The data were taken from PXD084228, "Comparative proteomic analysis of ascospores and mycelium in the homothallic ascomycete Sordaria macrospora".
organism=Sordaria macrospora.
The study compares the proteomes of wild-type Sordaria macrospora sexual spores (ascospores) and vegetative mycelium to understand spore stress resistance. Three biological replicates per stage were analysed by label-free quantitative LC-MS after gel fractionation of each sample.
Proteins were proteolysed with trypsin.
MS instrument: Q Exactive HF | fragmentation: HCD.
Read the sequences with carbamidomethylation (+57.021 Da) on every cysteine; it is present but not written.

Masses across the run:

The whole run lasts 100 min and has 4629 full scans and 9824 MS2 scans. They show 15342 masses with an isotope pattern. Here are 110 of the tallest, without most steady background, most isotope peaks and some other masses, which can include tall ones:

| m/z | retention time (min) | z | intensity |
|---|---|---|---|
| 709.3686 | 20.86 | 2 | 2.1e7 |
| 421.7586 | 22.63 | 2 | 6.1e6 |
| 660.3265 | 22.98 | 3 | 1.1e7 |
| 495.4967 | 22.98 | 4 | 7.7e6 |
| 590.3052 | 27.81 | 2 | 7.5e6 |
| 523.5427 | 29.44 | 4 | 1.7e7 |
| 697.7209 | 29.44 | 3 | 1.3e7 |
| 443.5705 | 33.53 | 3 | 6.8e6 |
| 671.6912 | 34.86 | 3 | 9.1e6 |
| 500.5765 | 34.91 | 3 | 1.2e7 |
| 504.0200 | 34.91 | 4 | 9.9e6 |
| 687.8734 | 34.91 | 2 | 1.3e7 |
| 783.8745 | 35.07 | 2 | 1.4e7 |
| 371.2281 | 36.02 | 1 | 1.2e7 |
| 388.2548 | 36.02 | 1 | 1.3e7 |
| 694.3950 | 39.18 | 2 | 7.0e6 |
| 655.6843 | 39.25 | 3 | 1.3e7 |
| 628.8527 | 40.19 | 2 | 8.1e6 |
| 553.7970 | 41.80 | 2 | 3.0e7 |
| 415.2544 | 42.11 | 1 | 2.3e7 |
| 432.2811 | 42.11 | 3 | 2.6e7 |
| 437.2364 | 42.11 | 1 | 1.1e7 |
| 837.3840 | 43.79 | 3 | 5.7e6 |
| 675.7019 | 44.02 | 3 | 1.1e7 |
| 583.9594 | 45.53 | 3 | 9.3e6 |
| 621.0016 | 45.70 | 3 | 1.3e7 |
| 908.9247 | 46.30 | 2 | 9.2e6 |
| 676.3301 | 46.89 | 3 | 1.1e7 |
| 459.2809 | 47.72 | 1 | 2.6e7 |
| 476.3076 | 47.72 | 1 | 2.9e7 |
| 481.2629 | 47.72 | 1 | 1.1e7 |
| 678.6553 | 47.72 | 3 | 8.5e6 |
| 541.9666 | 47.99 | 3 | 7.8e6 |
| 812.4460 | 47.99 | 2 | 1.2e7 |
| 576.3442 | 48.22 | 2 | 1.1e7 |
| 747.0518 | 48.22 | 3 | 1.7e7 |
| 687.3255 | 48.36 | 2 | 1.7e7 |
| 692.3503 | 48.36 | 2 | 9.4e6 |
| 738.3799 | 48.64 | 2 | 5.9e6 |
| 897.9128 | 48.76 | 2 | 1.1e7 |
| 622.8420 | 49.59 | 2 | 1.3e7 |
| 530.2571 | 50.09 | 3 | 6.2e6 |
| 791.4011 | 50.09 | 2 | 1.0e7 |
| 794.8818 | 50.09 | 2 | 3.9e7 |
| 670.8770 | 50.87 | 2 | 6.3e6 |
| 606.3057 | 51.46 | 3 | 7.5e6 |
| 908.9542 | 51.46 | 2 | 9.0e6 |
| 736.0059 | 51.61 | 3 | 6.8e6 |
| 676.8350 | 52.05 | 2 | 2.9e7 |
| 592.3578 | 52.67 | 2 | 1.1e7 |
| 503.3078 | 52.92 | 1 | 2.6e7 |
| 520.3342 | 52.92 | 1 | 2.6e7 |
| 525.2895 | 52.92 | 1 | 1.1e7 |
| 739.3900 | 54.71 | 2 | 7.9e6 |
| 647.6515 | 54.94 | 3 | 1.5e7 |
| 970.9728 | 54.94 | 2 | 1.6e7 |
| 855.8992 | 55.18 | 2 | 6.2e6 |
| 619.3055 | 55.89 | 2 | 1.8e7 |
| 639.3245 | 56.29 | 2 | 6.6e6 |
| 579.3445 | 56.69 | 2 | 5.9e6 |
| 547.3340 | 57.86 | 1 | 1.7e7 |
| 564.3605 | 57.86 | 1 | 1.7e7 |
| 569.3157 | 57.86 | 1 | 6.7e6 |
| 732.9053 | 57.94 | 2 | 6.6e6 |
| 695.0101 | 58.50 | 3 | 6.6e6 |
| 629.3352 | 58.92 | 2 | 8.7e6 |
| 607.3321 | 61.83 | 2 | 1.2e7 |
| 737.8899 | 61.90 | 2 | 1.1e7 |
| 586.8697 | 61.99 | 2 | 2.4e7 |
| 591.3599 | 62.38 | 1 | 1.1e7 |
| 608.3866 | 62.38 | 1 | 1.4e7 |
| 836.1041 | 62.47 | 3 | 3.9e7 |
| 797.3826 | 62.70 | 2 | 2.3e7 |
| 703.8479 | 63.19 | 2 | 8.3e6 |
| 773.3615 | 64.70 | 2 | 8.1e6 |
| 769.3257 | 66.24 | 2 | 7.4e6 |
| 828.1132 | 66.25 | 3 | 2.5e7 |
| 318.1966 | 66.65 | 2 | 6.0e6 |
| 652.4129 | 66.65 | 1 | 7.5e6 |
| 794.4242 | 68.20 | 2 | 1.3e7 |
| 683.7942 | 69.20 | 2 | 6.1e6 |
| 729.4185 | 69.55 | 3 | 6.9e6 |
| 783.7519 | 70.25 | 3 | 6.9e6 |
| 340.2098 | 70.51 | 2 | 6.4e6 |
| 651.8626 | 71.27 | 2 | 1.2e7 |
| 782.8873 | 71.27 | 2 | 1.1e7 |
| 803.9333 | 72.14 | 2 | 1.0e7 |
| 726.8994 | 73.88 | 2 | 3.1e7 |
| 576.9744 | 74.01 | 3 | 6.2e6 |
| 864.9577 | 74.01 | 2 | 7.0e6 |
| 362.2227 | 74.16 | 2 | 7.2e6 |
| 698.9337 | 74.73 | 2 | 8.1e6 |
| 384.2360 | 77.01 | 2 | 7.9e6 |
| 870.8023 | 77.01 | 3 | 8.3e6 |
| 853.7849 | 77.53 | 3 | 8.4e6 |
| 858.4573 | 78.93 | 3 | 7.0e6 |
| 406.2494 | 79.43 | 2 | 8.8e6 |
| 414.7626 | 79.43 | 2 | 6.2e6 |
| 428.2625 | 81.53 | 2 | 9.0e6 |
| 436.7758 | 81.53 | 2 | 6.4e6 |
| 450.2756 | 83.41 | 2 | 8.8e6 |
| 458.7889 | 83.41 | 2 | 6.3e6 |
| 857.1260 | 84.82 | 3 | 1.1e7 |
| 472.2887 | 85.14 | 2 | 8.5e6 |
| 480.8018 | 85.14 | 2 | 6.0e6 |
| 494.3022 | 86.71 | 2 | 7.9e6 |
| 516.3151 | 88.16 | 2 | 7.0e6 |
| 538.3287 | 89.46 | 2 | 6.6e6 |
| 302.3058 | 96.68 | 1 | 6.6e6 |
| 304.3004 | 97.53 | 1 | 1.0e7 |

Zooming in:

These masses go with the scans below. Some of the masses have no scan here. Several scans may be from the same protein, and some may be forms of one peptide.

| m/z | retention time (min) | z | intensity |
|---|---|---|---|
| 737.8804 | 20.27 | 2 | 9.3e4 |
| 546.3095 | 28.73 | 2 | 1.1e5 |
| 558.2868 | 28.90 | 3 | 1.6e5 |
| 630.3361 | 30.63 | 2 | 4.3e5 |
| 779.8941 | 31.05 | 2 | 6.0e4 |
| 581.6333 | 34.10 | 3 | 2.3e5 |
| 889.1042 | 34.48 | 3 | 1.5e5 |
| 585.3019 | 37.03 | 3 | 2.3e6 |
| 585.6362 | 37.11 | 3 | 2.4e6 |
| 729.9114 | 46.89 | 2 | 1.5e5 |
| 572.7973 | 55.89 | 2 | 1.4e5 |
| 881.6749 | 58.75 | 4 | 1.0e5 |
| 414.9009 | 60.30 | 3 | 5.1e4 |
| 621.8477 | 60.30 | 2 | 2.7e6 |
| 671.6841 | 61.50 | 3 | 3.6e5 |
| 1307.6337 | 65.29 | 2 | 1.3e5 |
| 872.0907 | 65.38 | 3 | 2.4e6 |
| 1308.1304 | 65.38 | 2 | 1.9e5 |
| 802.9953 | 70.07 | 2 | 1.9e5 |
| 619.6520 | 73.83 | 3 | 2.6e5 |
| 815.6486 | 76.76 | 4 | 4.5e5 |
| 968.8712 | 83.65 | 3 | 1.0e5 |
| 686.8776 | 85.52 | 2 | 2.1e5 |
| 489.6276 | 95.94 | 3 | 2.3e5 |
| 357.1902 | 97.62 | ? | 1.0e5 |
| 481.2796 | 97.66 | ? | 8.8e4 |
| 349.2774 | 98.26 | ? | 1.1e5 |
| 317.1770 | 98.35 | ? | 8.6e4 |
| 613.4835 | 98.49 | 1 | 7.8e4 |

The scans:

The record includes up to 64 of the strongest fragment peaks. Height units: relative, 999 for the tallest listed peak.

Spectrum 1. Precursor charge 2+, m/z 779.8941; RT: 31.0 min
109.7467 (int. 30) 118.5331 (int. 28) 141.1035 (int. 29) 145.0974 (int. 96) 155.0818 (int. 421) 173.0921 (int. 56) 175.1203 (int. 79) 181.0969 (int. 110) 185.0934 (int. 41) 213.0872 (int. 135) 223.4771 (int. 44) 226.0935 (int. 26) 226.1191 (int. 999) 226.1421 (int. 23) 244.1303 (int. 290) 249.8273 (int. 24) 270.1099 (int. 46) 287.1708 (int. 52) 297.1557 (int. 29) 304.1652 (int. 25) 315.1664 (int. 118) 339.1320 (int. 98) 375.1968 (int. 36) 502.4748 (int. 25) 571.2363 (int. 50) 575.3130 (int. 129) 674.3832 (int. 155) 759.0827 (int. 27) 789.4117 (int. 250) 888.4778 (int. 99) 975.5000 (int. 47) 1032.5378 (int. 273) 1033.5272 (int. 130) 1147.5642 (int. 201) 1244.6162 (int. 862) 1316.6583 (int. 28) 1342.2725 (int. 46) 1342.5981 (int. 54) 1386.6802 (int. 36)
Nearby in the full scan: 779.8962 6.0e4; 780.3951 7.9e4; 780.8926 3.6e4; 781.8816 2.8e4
Annotated peaks:
y1	175.1203
y2	304.1652
y3	375.1968
y5	575.3130
y6	674.3832
y7	789.4117
y8	888.4778
y9	975.5000
y10	1032.5378
y11	1147.5642
y12	1244.6162
y14	1386.6802
b2	173.0921
b3	244.1303
b4	315.1664
b2-H2O	155.0818
b3-H2O	226.1191
b4-H2O	297.1557
a2	145.0974
a4	287.1708
internal-PD-CO	185.0934
internal-PD	213.0872
internal-PDG	270.1099
internal-PDGSVD	571.2363
ID: ATAAPDGSVDVSLAER, probability 99%

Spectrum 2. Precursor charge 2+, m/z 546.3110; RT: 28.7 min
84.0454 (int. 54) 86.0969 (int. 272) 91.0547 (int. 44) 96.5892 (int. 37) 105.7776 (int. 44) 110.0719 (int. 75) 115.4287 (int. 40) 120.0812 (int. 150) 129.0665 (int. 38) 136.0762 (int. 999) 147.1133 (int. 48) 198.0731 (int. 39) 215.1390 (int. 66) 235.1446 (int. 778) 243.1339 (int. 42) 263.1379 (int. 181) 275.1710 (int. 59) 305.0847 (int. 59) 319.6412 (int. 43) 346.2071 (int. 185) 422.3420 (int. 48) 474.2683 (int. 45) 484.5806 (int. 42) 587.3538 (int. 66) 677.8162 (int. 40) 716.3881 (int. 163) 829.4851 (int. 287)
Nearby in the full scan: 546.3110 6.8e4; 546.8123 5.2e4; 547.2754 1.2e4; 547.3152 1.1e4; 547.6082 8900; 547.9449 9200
Annotated peaks:
y1	147.1133
y2	275.1710
y3	346.2071
y4	474.2683
y5	587.3538
y6	716.3881
y7	829.4851
b2	263.1379
a2	235.1446
internal-IE-CO	215.1390
internal-IE	243.1339
imm. E-H2O	84.0454
imm. L/I	86.0969
imm. Y	136.0762
ID: YVIELQAQK, probability 99%

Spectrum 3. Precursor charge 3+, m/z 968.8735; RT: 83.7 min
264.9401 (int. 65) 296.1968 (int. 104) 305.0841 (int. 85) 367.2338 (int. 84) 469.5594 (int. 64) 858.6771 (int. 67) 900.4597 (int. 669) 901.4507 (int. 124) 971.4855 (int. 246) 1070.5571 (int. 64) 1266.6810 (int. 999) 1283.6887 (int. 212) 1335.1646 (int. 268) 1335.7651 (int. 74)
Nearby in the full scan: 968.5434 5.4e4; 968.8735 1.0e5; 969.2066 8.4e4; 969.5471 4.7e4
Annotated peaks:
y8	900.4597
y9	971.4855
y10	1070.5571
y12	1266.6810
b14	1283.6887
internal-PVV	296.1968
internal-PVVA	367.2338
ID: LTAGVDVSALLDAGVAALPVVAPQQSQQGK at M+1, probability 60%

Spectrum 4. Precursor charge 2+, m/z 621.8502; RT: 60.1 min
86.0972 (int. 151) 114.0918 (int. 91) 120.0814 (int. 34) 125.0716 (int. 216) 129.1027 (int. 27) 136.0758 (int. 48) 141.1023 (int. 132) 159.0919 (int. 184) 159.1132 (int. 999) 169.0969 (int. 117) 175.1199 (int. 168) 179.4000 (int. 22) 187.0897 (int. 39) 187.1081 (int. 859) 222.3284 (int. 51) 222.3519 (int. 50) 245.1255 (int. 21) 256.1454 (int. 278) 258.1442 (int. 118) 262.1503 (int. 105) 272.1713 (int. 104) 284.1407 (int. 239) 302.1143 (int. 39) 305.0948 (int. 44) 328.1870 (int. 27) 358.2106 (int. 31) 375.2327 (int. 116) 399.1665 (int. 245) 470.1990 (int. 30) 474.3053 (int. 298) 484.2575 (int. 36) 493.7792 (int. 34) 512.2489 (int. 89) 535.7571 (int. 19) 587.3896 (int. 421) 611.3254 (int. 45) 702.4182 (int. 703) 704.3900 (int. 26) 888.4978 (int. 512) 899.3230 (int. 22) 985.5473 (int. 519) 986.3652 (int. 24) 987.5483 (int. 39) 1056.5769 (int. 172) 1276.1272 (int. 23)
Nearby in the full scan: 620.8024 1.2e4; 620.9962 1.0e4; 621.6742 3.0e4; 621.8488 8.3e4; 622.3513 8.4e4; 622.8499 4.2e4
Annotated peaks:
y1	175.1199
y2	262.1503
y3	375.2327
y4	474.3053
y5	587.3896
y6	702.4182
y7	888.4978
y8	985.5473
y9	1056.5769
b2	187.1081
b3	258.1442
y2-NH3	245.1255
y3-NH3	358.2106
b2-H2O	169.0969
a2	159.1132
internal-PW-CO	256.1454
internal-PW	284.1407
internal-WD	302.1143
internal-DIV	328.1870
internal-PWD	399.1665
internal-PWDI	512.2489
imm. L/I	86.0972
imm. W	159.0919
ID: SVAPWDIVISR, probability 99%

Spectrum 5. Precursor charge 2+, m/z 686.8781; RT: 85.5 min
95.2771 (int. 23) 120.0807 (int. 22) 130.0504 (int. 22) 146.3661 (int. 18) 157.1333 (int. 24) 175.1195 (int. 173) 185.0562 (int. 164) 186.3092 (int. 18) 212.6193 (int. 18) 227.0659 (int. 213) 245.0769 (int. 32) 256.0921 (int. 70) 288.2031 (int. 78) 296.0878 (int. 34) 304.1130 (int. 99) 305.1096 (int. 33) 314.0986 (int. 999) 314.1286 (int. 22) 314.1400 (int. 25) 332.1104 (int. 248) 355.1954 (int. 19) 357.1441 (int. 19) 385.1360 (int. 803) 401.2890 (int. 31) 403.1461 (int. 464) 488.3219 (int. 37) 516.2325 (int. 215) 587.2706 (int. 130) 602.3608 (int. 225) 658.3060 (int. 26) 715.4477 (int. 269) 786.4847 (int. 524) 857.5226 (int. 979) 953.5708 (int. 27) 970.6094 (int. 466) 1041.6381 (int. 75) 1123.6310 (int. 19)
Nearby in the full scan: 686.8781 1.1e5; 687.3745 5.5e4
Annotated peaks:
y1	175.1195
y2	288.2031
y3	401.2890
y4	488.3219
y5	602.3608
y6	715.4477
y7	786.4847
y8	857.5226
y9	970.6094
y10	1041.6381
b1	130.0504
b2	245.0769
b3	332.1104
b4	403.1461
b5	516.2325
b6	587.2706
b7	658.3060
y9-NH3	953.5708
b2-H2O	227.0659
b3-H2O	314.0986
b4-H2O	385.1360
a3	304.1130
ID: (ac)-SDSAIAALNSLLR, probability 99%

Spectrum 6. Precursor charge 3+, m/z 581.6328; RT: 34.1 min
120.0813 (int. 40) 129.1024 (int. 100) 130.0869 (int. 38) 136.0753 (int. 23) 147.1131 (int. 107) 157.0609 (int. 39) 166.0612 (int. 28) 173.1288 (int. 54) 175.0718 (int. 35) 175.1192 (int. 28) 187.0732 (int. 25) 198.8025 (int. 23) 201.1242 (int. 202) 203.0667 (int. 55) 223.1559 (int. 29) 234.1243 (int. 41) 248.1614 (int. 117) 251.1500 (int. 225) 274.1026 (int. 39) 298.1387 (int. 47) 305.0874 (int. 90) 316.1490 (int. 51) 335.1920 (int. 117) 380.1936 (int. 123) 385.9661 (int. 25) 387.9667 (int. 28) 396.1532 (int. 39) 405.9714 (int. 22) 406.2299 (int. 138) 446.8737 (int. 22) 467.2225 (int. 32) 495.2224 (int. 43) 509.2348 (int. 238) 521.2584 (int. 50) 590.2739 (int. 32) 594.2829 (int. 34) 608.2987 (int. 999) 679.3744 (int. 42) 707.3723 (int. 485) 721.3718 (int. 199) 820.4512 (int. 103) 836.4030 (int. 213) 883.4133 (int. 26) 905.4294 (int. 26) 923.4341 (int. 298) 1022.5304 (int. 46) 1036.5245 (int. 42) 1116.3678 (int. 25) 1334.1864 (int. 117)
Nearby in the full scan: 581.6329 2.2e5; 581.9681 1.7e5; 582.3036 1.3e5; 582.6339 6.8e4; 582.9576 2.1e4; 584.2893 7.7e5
Annotated peaks:
y1	147.1131
y2	248.1614
y3	335.1920
y4	406.2299
y5	521.2584
y7	721.3718
y8	836.4030
y9	923.4341
y10	1036.5245
b2	251.1500
b3	380.1936
b4	509.2348
b5	608.2987
b6	707.3723
b7	820.4512
b9	1022.5304
y1-H2O	129.1024
y1-NH3	130.0869
y6-H2O	590.2739
y9-H2O	905.4294
a2	223.1559
a6	679.3744
internal-LS-CO	173.1288
internal-SD-CO	175.0718
internal-DA	187.0732
internal-LS	201.1242
internal-SD	203.0667
internal-SDA	274.1026
internal-LSD-H2O	298.1387
internal-LSD	316.1490
internal-HEE	396.1532
internal-HEEV	495.2224
ID: LHEEVVLSDISDASTK, probability 99%

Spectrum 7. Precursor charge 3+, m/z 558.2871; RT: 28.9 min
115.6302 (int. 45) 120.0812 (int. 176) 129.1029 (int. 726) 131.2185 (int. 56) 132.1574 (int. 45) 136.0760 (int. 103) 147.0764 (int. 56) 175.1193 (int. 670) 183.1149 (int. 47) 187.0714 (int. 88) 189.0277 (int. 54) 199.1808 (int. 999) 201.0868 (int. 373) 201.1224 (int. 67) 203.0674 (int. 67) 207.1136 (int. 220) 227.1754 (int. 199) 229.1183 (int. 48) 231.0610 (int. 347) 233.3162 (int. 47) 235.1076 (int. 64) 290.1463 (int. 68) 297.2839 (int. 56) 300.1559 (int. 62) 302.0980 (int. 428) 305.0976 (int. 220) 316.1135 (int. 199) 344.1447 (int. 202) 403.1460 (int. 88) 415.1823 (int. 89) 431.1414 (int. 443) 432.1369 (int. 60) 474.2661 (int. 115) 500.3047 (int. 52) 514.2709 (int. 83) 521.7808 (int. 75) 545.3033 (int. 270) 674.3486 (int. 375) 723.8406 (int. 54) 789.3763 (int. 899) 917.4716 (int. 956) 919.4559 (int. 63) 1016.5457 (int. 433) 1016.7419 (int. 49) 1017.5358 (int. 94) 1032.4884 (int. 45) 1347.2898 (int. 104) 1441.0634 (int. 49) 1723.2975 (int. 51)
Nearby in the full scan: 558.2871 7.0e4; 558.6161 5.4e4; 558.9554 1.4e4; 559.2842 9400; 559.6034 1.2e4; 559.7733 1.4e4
Annotated peaks:
y1	175.1193
y2	290.1463
y4	474.2661
y5	545.3033
y6	674.3486
y7	789.3763
y8	917.4716
y9	1016.5457
y13²⁺	723.8406
b2	227.1754
a2	199.1808
internal-DA	187.0714
internal-AE	201.0868
internal-LD-CO	201.1224
internal-DD-CO	203.0674
internal-LD	229.1183
internal-DD	231.0610
internal-AEV	300.1559
internal-DDA	302.0980
internal-DAE	316.1135
internal-LDD	344.1447
internal-LDDA	415.1823
internal-DDAE	431.1414
ID: ILDDAEVKDEAALDR, probability 99%

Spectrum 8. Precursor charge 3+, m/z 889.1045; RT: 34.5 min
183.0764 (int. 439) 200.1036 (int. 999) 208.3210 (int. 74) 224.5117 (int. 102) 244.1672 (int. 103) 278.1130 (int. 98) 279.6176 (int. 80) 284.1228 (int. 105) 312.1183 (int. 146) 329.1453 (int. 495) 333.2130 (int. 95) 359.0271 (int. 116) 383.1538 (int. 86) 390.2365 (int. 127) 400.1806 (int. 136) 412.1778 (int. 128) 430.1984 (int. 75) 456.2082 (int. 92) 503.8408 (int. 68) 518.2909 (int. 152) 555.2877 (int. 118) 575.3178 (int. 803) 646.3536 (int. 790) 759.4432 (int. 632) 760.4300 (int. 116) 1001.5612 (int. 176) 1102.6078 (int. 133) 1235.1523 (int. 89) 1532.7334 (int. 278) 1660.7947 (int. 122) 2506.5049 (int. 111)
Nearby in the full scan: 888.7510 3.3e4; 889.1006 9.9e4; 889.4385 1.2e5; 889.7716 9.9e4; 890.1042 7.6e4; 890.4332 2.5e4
Annotated peaks:
y3	333.2130
y4	390.2365
y6	518.2909
y7	575.3178
y8	646.3536
y9	759.4432
y11	1001.5612
y12	1102.6078
y16	1532.7334
b2	200.1036
b3	329.1453
b4	400.1806
b2-NH3	183.0764
b3-NH3	312.1183
b4-NH3	383.1538
internal-GGY	278.1130
ID: AQEATQGGYVKGDEETLELAGGAGSVK, probability 90%

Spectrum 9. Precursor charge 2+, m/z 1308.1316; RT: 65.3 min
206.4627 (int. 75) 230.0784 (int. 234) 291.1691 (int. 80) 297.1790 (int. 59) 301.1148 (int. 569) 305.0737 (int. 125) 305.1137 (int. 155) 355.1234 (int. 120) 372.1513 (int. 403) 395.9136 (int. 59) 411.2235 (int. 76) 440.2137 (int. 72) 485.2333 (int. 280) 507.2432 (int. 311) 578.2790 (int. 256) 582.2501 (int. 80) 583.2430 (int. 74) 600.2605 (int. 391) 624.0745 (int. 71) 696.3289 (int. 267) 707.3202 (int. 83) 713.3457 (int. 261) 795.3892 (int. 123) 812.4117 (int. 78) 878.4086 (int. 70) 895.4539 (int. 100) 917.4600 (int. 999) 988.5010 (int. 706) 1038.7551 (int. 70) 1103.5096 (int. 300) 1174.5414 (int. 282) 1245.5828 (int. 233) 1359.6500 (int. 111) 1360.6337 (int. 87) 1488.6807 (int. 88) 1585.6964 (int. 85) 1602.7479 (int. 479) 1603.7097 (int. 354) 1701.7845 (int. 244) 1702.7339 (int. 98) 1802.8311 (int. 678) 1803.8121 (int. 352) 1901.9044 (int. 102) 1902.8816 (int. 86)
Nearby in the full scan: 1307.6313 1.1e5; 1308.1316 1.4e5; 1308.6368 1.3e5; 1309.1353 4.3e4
Annotated peaks:
y3	291.1691
y5	507.2432
y6	578.2790
y7	707.3202
y9	917.4600
y10	988.5010
y11	1103.5096
y12	1174.5414
y13	1245.5828
y14	1359.6500
y15	1488.6807
y16	1602.7479
y17	1701.7845
y18	1802.8311
y19	1901.9044
b2	230.0784
b3	301.1148
b4	372.1513
b5	485.2333
b6	600.2605
b7	713.3457
b8	812.4117
y16-NH3	1585.6964
b4-NH3	355.1234
b6-H2O	582.2501
b6-NH3	583.2430
b7-NH3	696.3289
b8-NH3	795.3892
b9-H2O	895.4539
internal-APLE	411.2235
ID: DNAALDLVTVNENAADAPLEASEGSK at M+1, probability 98%

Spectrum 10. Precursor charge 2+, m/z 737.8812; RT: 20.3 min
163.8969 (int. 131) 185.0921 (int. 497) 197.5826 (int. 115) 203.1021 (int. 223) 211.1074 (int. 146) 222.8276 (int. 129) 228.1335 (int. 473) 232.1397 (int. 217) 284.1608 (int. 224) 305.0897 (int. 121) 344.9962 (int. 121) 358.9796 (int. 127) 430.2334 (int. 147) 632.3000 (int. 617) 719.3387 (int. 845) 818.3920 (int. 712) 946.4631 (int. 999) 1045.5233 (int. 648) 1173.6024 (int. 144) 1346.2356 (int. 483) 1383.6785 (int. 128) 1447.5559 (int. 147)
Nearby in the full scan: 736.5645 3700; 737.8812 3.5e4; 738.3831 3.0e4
Annotated peaks:
y2	232.1397
y10	946.4631
y12	1173.6024
b2	228.1335
b2-NH3	211.1074
ID: NLANLASDTPAATGR at M+3, probability 60%; or NLAN(deam)LASDTPAATGR at M+2, probability 5%

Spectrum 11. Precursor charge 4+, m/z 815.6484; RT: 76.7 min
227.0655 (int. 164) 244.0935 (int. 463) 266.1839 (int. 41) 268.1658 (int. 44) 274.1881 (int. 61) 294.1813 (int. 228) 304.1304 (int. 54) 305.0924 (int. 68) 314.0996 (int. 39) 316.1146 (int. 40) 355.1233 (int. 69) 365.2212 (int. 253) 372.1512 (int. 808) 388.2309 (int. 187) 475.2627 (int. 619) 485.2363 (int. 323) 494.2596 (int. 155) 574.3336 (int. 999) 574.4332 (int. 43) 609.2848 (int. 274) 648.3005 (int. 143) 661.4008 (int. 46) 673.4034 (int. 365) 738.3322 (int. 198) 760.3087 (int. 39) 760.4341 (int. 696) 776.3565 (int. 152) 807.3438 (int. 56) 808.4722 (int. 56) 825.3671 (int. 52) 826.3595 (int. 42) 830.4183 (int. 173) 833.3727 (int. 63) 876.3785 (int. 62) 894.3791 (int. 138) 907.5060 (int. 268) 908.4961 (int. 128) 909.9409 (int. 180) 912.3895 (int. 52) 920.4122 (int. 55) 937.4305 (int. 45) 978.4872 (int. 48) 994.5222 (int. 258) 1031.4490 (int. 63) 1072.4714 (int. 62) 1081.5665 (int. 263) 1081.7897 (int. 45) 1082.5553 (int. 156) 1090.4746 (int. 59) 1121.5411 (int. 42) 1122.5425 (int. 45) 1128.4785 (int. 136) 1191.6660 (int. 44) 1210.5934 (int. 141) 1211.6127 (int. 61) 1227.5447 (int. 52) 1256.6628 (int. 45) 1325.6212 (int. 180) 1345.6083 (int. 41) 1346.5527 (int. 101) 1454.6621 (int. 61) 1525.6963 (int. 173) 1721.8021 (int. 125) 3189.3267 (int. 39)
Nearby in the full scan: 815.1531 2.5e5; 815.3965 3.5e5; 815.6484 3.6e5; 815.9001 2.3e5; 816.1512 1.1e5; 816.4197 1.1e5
Annotated peaks:
y2	274.1881
y3	388.2309
y4	475.2627
y5	574.3336
y6	673.4034
y7	760.4341
y8	907.5060
y9	994.5222
y10	1081.5665
y11	1210.5934
y12	1325.6212
y13	1454.6621
y14	1525.6963
y16	1721.8021
y17²⁺	909.9409
b2	244.0935
b3	372.1512
b4	485.2363
b5	648.3005
b7	776.3565
b8	833.3727
b9	920.4122
b2-NH3	227.0655
b3-NH3	355.1233
b11-H2O	1090.4746
internal-PVA	268.1658
internal-PPV	294.1813
internal-AED	316.1146
internal-APPV	365.2212
internal-PPVAE	494.2596
internal-PPVAED	609.2848
ID: DQQIYGAGSTSIFAPPVAEDESSFSVVSNVR at M+2, probability 99%

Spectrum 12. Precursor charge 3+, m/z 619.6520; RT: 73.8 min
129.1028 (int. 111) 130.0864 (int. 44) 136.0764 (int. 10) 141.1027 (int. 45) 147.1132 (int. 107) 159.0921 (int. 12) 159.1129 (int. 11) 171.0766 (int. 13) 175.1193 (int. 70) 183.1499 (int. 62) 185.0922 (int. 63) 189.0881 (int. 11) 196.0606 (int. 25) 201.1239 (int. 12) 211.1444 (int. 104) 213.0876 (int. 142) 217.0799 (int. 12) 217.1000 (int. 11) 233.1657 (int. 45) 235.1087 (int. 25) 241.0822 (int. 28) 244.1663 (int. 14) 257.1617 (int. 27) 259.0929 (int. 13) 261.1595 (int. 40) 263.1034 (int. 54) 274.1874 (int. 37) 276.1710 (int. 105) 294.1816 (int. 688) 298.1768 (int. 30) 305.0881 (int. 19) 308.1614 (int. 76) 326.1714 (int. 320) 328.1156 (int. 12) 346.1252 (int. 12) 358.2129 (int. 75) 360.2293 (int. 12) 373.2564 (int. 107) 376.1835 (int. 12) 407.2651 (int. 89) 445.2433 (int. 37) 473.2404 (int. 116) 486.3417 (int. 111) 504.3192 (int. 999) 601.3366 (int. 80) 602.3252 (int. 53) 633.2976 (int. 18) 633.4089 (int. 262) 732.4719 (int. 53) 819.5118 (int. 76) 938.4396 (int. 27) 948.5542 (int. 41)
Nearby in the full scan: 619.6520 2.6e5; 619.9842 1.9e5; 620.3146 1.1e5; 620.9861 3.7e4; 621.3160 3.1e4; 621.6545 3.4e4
Annotated peaks:
y1	175.1193
y2	274.1874
y3	373.2564
y4	486.3417
y5	633.4089
y6	732.4719
y7	819.5118
y8	948.5542
b2	263.1034
b3	376.1835
y2-NH3	257.1617
a2	235.1087
ID: FDLSTSEEESVFLVVR, probability 99%

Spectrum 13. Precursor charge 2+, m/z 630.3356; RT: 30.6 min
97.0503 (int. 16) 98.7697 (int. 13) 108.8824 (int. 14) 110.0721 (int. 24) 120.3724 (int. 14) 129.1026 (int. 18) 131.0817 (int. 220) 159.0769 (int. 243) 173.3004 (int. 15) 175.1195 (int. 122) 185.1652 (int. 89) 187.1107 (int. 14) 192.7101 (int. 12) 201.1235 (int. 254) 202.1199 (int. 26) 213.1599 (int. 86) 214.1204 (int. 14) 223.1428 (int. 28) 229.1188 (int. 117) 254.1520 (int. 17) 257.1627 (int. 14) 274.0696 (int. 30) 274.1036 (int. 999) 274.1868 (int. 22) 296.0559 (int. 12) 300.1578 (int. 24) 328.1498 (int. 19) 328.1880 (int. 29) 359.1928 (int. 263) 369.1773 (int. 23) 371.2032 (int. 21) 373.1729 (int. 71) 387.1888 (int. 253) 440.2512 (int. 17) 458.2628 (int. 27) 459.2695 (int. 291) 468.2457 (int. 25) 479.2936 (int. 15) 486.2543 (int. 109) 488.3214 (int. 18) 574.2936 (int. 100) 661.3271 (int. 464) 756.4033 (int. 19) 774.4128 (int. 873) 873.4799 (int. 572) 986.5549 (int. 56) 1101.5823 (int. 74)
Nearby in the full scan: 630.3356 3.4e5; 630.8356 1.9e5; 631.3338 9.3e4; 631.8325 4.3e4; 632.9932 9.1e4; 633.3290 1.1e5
Annotated peaks:
y1	175.1195
y5	574.2936
y8	873.4799
y9	986.5549
y10	1101.5823
b2	159.0769
b3	274.1036
b4	387.1888
b4-H2O	369.1773
a2	131.0817
a4	359.1928
internal-IV-CO	185.1652
internal-IS	201.1235
internal-IV	213.1599
internal-DI	229.1188
internal-GDIS	373.1729
ID: TGDISIVSTNPR, probability 75%

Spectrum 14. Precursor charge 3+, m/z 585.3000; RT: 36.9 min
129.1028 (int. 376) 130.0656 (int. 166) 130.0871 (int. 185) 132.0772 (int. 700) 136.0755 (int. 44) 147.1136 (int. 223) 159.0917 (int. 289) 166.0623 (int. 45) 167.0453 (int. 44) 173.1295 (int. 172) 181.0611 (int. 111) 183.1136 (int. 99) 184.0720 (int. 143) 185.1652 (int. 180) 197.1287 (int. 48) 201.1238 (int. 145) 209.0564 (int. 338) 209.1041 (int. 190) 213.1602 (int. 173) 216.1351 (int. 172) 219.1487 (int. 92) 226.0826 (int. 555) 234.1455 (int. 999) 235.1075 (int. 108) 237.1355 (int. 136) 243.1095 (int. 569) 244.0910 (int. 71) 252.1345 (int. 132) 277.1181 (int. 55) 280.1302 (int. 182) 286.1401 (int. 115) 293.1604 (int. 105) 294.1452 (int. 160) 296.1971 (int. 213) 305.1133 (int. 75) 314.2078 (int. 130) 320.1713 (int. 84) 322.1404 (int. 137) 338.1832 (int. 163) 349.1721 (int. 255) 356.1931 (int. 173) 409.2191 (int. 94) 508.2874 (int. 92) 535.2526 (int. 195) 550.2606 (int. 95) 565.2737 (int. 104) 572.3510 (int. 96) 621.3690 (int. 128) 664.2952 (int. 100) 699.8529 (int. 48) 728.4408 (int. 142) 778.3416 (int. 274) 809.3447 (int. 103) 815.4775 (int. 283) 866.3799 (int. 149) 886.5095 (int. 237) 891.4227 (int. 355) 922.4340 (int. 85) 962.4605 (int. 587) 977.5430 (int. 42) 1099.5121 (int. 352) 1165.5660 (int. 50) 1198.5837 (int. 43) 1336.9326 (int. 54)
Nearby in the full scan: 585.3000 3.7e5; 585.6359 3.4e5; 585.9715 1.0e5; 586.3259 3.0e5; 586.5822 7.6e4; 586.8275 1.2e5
Annotated peaks:
y1	147.1136
y2	234.1455
y3	349.1721
y4	535.2526
y5	664.2952
y6	778.3416
y7	891.4227
y8	962.4605
y9	1099.5121
y9²⁺	550.2606
y10	1198.5837
y12²⁺	699.8529
b2	243.1095
b3	356.1931
y1-H2O	129.1028
y1-NH3	130.0871
y2-H2O	216.1351
b2-NH3	226.0826
b3-H2O	338.1832
internal-VT-CO	173.1295
internal-VT-H2O	183.1136
internal-LV-CO	185.1652
internal-VT	201.1238
internal-HA	209.1041
internal-LV	213.1602
internal-VH	237.1355
internal-NE	244.0910
internal-LVT-H2O	296.1971
internal-LVT	314.2078
internal-TVHA	409.2191
imm. W	159.0917
ID: NQLVTVHALNEWDSK, probability 99%

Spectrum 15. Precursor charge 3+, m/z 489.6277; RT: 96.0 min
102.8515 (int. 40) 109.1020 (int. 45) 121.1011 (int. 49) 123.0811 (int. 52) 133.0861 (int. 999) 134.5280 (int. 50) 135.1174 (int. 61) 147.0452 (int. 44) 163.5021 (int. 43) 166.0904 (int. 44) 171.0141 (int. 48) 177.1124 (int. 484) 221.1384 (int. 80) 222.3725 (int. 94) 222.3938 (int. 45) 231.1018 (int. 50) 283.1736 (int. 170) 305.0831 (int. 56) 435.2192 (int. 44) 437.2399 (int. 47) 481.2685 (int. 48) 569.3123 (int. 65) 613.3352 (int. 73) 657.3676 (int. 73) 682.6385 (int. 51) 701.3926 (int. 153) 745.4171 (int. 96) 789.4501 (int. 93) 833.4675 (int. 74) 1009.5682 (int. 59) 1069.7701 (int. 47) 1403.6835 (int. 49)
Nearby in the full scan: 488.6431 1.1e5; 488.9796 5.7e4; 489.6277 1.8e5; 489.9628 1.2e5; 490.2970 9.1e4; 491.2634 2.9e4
Annotated peaks: nothing assigned
ID: unknown

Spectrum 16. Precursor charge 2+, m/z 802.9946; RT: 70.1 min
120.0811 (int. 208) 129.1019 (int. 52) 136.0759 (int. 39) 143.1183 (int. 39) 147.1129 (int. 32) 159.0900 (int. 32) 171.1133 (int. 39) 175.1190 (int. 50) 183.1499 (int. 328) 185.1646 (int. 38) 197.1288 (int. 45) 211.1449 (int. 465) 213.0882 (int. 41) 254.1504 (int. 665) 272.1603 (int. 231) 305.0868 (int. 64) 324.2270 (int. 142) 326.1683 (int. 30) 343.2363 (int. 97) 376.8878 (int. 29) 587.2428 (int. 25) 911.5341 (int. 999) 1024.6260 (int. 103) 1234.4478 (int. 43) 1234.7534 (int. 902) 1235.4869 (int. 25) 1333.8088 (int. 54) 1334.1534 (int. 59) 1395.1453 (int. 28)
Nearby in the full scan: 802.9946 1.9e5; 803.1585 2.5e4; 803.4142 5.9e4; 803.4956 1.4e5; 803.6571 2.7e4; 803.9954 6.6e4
Annotated peaks:
y1	175.1190
y9	911.5341
y10	1024.6260
y12	1234.7534
y13	1333.8088
b3	272.1603
b3-H2O	254.1504
internal-PL-CO	183.1499
internal-VP	197.1288
internal-PL	211.1449
internal-PLL	324.2270
ID: ASLVPLLPAGTPLTVR, probability 90%

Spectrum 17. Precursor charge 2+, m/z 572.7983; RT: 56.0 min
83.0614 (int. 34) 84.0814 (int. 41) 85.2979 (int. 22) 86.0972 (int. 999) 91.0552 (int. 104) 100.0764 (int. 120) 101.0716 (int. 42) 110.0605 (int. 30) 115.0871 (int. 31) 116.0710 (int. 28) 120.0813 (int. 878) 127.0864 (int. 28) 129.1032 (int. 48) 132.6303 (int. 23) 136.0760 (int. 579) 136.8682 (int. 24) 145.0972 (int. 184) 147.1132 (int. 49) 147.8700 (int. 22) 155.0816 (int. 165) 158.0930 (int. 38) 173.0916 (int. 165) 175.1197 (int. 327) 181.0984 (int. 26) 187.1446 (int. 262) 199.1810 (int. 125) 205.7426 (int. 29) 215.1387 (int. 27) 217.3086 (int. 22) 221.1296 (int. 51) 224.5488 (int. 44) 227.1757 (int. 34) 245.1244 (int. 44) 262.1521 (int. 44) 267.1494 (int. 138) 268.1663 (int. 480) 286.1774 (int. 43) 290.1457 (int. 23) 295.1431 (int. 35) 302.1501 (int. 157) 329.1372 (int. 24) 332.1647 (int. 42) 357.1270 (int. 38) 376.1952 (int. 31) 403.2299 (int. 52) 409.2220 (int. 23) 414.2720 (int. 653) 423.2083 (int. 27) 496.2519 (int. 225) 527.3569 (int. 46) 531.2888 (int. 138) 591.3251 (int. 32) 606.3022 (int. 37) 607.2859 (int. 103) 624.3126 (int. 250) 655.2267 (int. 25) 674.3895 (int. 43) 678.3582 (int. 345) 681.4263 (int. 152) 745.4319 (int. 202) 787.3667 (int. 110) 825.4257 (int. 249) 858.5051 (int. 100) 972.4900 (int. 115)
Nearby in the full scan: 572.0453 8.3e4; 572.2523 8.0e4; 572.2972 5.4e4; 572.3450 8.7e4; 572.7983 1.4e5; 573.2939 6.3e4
Annotated peaks:
y1	175.1197
y2	290.1457
y3	403.2299
y4	531.2888
y5	678.3582
y6	825.4257
y7	972.4900
b2	173.0916
y1-NH3	158.0930
b2-H2O	155.0816
b3-H2O	302.1501
a2	145.0972
internal-FF-CO	267.1494
internal-FF	295.1431
imm. L/I	86.0972
imm. Q	101.0716
imm. F	120.0813
ID: ATFFFQIDR, probability 90%
Likely co-fragmented peptide: ATLLAM(ox)IPGLK, 2+, precursor 572.35. Ions: y1 147.1132, b3 286.1774, y4 414.2720, y5 527.3569, y6 674.3895, y7 745.4319

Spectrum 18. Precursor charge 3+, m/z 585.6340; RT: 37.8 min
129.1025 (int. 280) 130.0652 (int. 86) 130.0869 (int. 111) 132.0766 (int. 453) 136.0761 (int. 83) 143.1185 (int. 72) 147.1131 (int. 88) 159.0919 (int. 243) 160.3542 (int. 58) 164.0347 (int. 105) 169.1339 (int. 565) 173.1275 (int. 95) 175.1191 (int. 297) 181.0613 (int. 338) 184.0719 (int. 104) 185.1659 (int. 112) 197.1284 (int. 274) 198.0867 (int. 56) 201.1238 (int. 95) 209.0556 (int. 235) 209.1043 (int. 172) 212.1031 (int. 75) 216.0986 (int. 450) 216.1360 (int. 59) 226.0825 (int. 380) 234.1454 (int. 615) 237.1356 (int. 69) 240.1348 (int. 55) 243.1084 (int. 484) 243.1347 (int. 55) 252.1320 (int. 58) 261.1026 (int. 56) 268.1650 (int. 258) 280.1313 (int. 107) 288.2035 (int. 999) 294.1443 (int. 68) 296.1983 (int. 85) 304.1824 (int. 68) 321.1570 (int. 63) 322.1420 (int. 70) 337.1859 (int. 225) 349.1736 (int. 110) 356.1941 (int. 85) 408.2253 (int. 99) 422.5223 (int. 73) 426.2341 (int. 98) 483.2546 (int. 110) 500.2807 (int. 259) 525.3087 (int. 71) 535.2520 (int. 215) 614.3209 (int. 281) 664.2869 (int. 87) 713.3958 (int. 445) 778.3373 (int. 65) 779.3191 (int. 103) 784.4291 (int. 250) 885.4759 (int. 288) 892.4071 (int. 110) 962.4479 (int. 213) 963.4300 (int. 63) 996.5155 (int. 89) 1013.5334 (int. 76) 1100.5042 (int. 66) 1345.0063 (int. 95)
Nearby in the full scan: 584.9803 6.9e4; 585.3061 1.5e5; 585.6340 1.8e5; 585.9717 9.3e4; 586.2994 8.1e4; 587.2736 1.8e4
Compared with scan 14, this peptide measures about 1.00 Da heavier. Recurring here: that scan's b2, b3, y1, y2, y3 and y4. Moved by the same mass: that scan's y7 to 892.4071, y9 to 1100.5042.
Annotated peaks:
y1	147.1131
y2	234.1454
y3	349.1736
y4	535.2520
y6	779.3191
y7	892.4071
y9	1100.5042
b2	243.1084
b3	356.1941
y1-H2O	129.1025
y1-NH3	130.0869
y2-H2O	216.1360
b2-NH3	226.0825
imm. W	159.0919
ID: NQLVTVHALN(deam)EWDSK, probability 90%; or NQLVTVHALNEWDSK at M+1, probability 5%

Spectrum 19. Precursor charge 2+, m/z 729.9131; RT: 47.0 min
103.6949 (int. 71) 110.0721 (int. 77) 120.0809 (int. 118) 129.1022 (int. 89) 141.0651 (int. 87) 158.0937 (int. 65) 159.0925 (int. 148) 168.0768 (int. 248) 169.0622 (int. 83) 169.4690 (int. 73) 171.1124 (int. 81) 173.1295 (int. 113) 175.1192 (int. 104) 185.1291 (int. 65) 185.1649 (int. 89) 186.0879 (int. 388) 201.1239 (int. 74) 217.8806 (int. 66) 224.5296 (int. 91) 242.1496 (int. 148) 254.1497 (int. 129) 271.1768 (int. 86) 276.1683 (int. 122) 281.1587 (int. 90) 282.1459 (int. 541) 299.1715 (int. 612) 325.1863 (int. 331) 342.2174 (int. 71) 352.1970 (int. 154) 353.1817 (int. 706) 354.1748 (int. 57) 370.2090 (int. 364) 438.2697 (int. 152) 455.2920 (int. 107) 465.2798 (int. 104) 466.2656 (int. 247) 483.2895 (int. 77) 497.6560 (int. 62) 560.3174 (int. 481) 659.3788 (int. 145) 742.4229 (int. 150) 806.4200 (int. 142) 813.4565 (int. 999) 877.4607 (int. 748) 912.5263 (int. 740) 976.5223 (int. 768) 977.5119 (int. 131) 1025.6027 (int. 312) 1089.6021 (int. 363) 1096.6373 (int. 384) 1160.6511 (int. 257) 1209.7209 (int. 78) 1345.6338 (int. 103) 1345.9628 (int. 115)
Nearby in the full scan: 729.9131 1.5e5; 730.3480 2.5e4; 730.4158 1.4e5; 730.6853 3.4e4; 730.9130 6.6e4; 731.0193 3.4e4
Annotated peaks:
y1	175.1192
y8	976.5223
y9	1089.6021
y10	1160.6511
b2	242.1496
b3	299.1715
b4	370.2090
b5	483.2895
y1-NH3	158.0937
b3-H2O	281.1587
b3-NH3	282.1459
b4-H2O	352.1970
b4-NH3	353.1817
b5-H2O	465.2798
b5-NH3	466.2656
a3	271.1768
imm. F	120.0809
ID: LQGAIT(fo)NLAFNIR, probability 25%; or QLGAIT(fo)NLAFNIR, probability 10%

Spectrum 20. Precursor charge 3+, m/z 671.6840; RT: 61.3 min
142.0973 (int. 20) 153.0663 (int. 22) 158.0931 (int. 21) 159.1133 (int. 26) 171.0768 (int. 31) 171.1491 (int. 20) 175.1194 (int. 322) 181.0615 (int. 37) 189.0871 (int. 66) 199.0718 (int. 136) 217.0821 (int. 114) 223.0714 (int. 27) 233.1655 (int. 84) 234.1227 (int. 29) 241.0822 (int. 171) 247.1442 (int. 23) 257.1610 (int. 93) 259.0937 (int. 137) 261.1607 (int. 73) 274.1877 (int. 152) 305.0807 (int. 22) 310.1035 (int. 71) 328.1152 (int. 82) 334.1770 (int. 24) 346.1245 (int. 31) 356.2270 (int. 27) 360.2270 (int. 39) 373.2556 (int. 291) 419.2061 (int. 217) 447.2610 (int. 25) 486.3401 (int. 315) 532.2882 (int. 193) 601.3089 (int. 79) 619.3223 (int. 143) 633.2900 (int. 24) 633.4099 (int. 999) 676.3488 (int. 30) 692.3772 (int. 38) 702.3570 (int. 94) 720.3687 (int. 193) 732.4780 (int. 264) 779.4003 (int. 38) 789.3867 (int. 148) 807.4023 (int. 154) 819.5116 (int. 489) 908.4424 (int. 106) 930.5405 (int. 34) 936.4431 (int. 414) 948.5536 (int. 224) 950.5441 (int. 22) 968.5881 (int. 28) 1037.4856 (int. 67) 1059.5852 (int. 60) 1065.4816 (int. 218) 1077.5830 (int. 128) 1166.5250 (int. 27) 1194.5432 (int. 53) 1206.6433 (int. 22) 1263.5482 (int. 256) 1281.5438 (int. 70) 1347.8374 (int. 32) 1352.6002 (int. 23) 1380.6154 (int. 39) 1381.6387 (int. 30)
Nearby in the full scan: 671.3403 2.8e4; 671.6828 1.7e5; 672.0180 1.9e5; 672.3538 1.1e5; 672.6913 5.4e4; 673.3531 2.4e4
Against scan 12, this peptide measures about 156.10 Da heavier. Recurring here: that scan's y1, y2, y3, y4, y5, y6, y7 and y8. Shifted by that mass: scan 12's b2 to 419.2061 (b3 here), b3 to 532.2882 (b4 here).
Annotated peaks:
y1	175.1194
y2	274.1877
y3	373.2556
y4	486.3401
y5	633.4099
y6	732.4780
y7	819.5116
y8	948.5536
y9	1077.5830
y10	1206.6433
b3	419.2061
b4	532.2882
b5	619.3223
b6	720.3687
b7	807.4023
b8	936.4431
b9	1065.4816
b10	1194.5432
b12	1380.6154
y1-NH3	158.0931
y2-NH3	257.1610
y3-NH3	356.2270
y8-H2O	930.5405
y9-H2O	1059.5852
b5-H2O	601.3089
b6-H2O	702.3570
b7-H2O	789.3867
b11-H2O	1263.5482
a6	692.3772
a7	779.4003
a8	908.4424
a9	1037.4856
internal-ST-H2O	171.0768
internal-ST	189.0871
internal-SE-H2O	199.0718
internal-SE	217.0821
internal-FL-CO	233.1655
internal-EE-H2O	241.0822
internal-VF	247.1442
internal-EE	259.0937
internal-FL	261.1607
internal-SEE-H2O	328.1152
internal-SVF	334.1770
internal-SEE	346.1245
internal-VFL	360.2270
internal-SVFL	447.2610
ID: RFDLSTSEEESVFLVVR, probability 99%

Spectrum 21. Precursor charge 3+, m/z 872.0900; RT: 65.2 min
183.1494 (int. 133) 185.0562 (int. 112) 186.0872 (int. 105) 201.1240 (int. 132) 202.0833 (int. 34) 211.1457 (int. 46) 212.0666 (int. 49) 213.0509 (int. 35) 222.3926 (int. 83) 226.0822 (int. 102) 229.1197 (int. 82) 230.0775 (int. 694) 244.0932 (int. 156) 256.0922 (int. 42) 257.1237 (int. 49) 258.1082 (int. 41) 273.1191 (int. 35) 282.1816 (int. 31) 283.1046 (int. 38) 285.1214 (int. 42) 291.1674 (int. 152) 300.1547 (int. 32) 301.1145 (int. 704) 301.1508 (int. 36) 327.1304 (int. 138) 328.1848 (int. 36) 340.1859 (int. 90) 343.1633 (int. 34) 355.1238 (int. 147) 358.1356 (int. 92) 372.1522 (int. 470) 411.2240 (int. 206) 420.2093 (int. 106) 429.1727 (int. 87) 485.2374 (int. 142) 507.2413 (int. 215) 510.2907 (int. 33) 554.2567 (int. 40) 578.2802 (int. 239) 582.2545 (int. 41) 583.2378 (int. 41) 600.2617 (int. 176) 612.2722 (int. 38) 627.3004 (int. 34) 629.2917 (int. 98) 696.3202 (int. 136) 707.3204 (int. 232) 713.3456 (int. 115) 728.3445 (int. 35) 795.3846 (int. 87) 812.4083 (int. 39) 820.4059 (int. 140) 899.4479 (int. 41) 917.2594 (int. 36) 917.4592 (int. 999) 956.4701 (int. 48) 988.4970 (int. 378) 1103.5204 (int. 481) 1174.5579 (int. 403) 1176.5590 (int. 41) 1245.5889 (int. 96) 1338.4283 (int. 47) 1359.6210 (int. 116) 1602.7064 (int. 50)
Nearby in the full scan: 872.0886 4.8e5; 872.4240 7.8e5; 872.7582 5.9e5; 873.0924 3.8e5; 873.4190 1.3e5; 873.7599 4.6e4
Annotated peaks:
y3	291.1674
y4	420.2093
y5	507.2413
y6	578.2802
y7	707.3204
y8	820.4059
y9	917.4592
y10	988.4970
y11	1103.5204
y12	1174.5579
y13	1245.5889
b2	230.0775
b3	301.1145
b4	372.1522
b5	485.2374
b6	600.2617
b7	713.3456
b8	812.4083
y9-H2O	899.4479
b2-H2O	212.0666
b2-NH3	213.0509
b3-H2O	283.1046
b4-NH3	355.1238
b6-H2O	582.2545
b6-NH3	583.2378
b7-NH3	696.3202
b8-NH3	795.3846
a2	202.0833
a3	273.1191
internal-PL-CO	183.1494
internal-NA	186.0872
internal-VT	201.1240
internal-PL	211.1457
internal-NE-H2O	226.0822
internal-LD	229.1197
internal-NE	244.0932
internal-NAA	257.1237
internal-AAD	258.1082
internal-APL	282.1816
internal-ALD	300.1547
internal-DLV	328.1848
internal-PLE	340.1859
internal-VNE	343.1633
internal-NEN	358.1356
internal-APLE	411.2240
internal-NENA	429.1727
internal-PLEASE	627.3004
ID: DNAALDLVTVNENAADAPLEASEGSK, probability 99%

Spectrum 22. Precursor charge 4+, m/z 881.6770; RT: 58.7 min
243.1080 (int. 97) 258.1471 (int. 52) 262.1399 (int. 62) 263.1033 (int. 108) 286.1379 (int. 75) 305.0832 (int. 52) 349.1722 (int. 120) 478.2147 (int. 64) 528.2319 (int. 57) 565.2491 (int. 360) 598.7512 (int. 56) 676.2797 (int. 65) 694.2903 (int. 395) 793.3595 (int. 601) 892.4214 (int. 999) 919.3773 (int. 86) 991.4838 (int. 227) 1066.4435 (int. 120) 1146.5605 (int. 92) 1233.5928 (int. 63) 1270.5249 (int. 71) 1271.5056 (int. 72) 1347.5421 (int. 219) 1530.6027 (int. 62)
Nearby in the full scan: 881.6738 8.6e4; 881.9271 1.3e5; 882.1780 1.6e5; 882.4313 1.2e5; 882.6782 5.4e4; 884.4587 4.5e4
Annotated peaks:
y2	262.1399
y3	349.1722
y4	478.2147
y5	565.2491
y6	694.2903
y7	793.3595
y8	892.4214
y9	991.4838
y11	1233.5928
b3	286.1379
b5	528.2319
b11	1146.5605
y6-H2O	676.2797
a3	258.1471
internal-NQ	243.1080
ID: DGINQPHALAEEATFINHNFANQVVVESESDK, probability 90%

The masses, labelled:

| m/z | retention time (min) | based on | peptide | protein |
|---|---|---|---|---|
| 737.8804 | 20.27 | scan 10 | NLANLASDTPAATGR at M+3 (uncertain) | ARP5 protein (A0A8S8ZTG8), if the peptide is right |
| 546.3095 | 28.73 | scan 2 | YVIELQAQK | Signal recognition particle subunit SRP72 (A0A8S9A1F2) |
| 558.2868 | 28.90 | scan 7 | ILDDAEVKDEAALDR | ARP5 protein (A0A8S8ZTG8) |
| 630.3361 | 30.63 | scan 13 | TGDISIVSTNPR (uncertain) | - |
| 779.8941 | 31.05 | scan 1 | ATAAPDGSVDVSLAER | Ankyrin repeat protein nuc-2 (A0A8S8ZSB0) |
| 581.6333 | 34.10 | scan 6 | LHEEVVLSDISDASTK | Signal recognition particle subunit SRP72 (A0A8S9A1F2) |
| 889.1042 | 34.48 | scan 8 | AQEATQGGYVKGDEETLELAGGAGSVK | Signal recognition particle subunit SRP72 (A0A8S9A1F2) |
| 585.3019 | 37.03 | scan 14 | NQLVTVHALNEWDSK | Eukaryotic translation initiation factor 3 subunit D (A0A8S9A703) |
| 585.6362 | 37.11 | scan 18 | NQLVTVHALN(deam)EWDSK | Eukaryotic translation initiation factor 3 subunit D (A0A8S9A703) |
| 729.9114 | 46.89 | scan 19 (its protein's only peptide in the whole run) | LQGAIT(fo)NLAFNIR (only a guess) | S-adenosylmethionine-dependent methyltransferase-like protein (A0A8S8ZDW9), if the peptide is right (rests on one peptide) |
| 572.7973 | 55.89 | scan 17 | ATFFFQIDR | Ankyrin repeat protein nuc-2 (A0A8S8ZSB0) |
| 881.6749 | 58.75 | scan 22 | DGINQPHALAEEATFINHNFANQVVVESESDK | Eukaryotic translation initiation factor 3 subunit D (A0A8S9A703) |
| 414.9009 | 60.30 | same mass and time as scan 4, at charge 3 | SVAPWDIVISR | Eukaryotic translation initiation factor 3 subunit D (A0A8S9A703) |
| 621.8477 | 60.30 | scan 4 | SVAPWDIVISR | Eukaryotic translation initiation factor 3 subunit D (A0A8S9A703) |
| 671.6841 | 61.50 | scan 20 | RFDLSTSEEESVFLVVR | Eukaryotic translation initiation factor 3 subunit D (A0A8S9A703) |
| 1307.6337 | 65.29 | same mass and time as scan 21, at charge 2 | DNAALDLVTVNENAADAPLEASEGSK | Eukaryotic translation initiation factor 3 subunit D (A0A8S9A703) |
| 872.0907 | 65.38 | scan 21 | DNAALDLVTVNENAADAPLEASEGSK | Eukaryotic translation initiation factor 3 subunit D (A0A8S9A703) |
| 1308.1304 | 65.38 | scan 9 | DNAALDLVTVNENAADAPLEASEGSK at M+1 | Eukaryotic translation initiation factor 3 subunit D (A0A8S9A703) |
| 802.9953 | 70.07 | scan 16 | ASLVPLLPAGTPLTVR | ARP5 protein (A0A8S8ZTG8) |
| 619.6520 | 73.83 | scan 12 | FDLSTSEEESVFLVVR | Eukaryotic translation initiation factor 3 subunit D (A0A8S9A703) |
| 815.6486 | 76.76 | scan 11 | DQQIYGAGSTSIFAPPVAEDESSFSVVSNVR at M+2 | Eukaryotic translation initiation factor 3 subunit D (A0A8S9A703) |
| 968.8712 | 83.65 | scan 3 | LTAGVDVSALLDAGVAALPVVAPQQSQQGK at M+1 (uncertain) | Signal recognition particle subunit SRP72 (A0A8S9A1F2), if the peptide is right |
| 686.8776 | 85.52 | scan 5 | (ac)-SDSAIAALNSLLR | Signal recognition particle subunit SRP72 (A0A8S9A1F2) |
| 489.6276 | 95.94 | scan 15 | unknown | - |
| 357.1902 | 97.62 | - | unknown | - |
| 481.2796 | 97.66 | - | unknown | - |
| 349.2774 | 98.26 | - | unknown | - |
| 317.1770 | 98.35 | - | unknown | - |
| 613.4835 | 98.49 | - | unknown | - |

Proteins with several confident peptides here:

- Scans 1 and 17: 2 peptides of Ankyrin repeat protein nuc-2 (SMACR_06722, A0A8S8ZSB0). These scans cover residues 65-73 and 251-266 of its 1074 residues.
- Scans 2, 5, 6 and 8: 4 peptides of Signal recognition particle subunit SRP72 (SMACR_07024, A0A8S9A1F2). These scans cover residues 2-14, 250-265, 313-321 and 633-659 of its 685 residues. Scan 3 may belong here too.
- Scans 4, 9, 11, 12, 14, 18, 20, 21 and 22: 7 peptides of Eukaryotic translation initiation factor 3 subunit D (SMACR_00329, A0A8S9A703). These scans cover residues 78-108, 291-301, 312-369, 397-413 and 428-442 of its 591 residues.
- Scans 7 and 16: 2 peptides of ARP5 protein (SMACR_00961, A0A8S8ZTG8). These scans cover residues 366-380 and 697-712 of its 776 residues. Scan 10 may belong here too.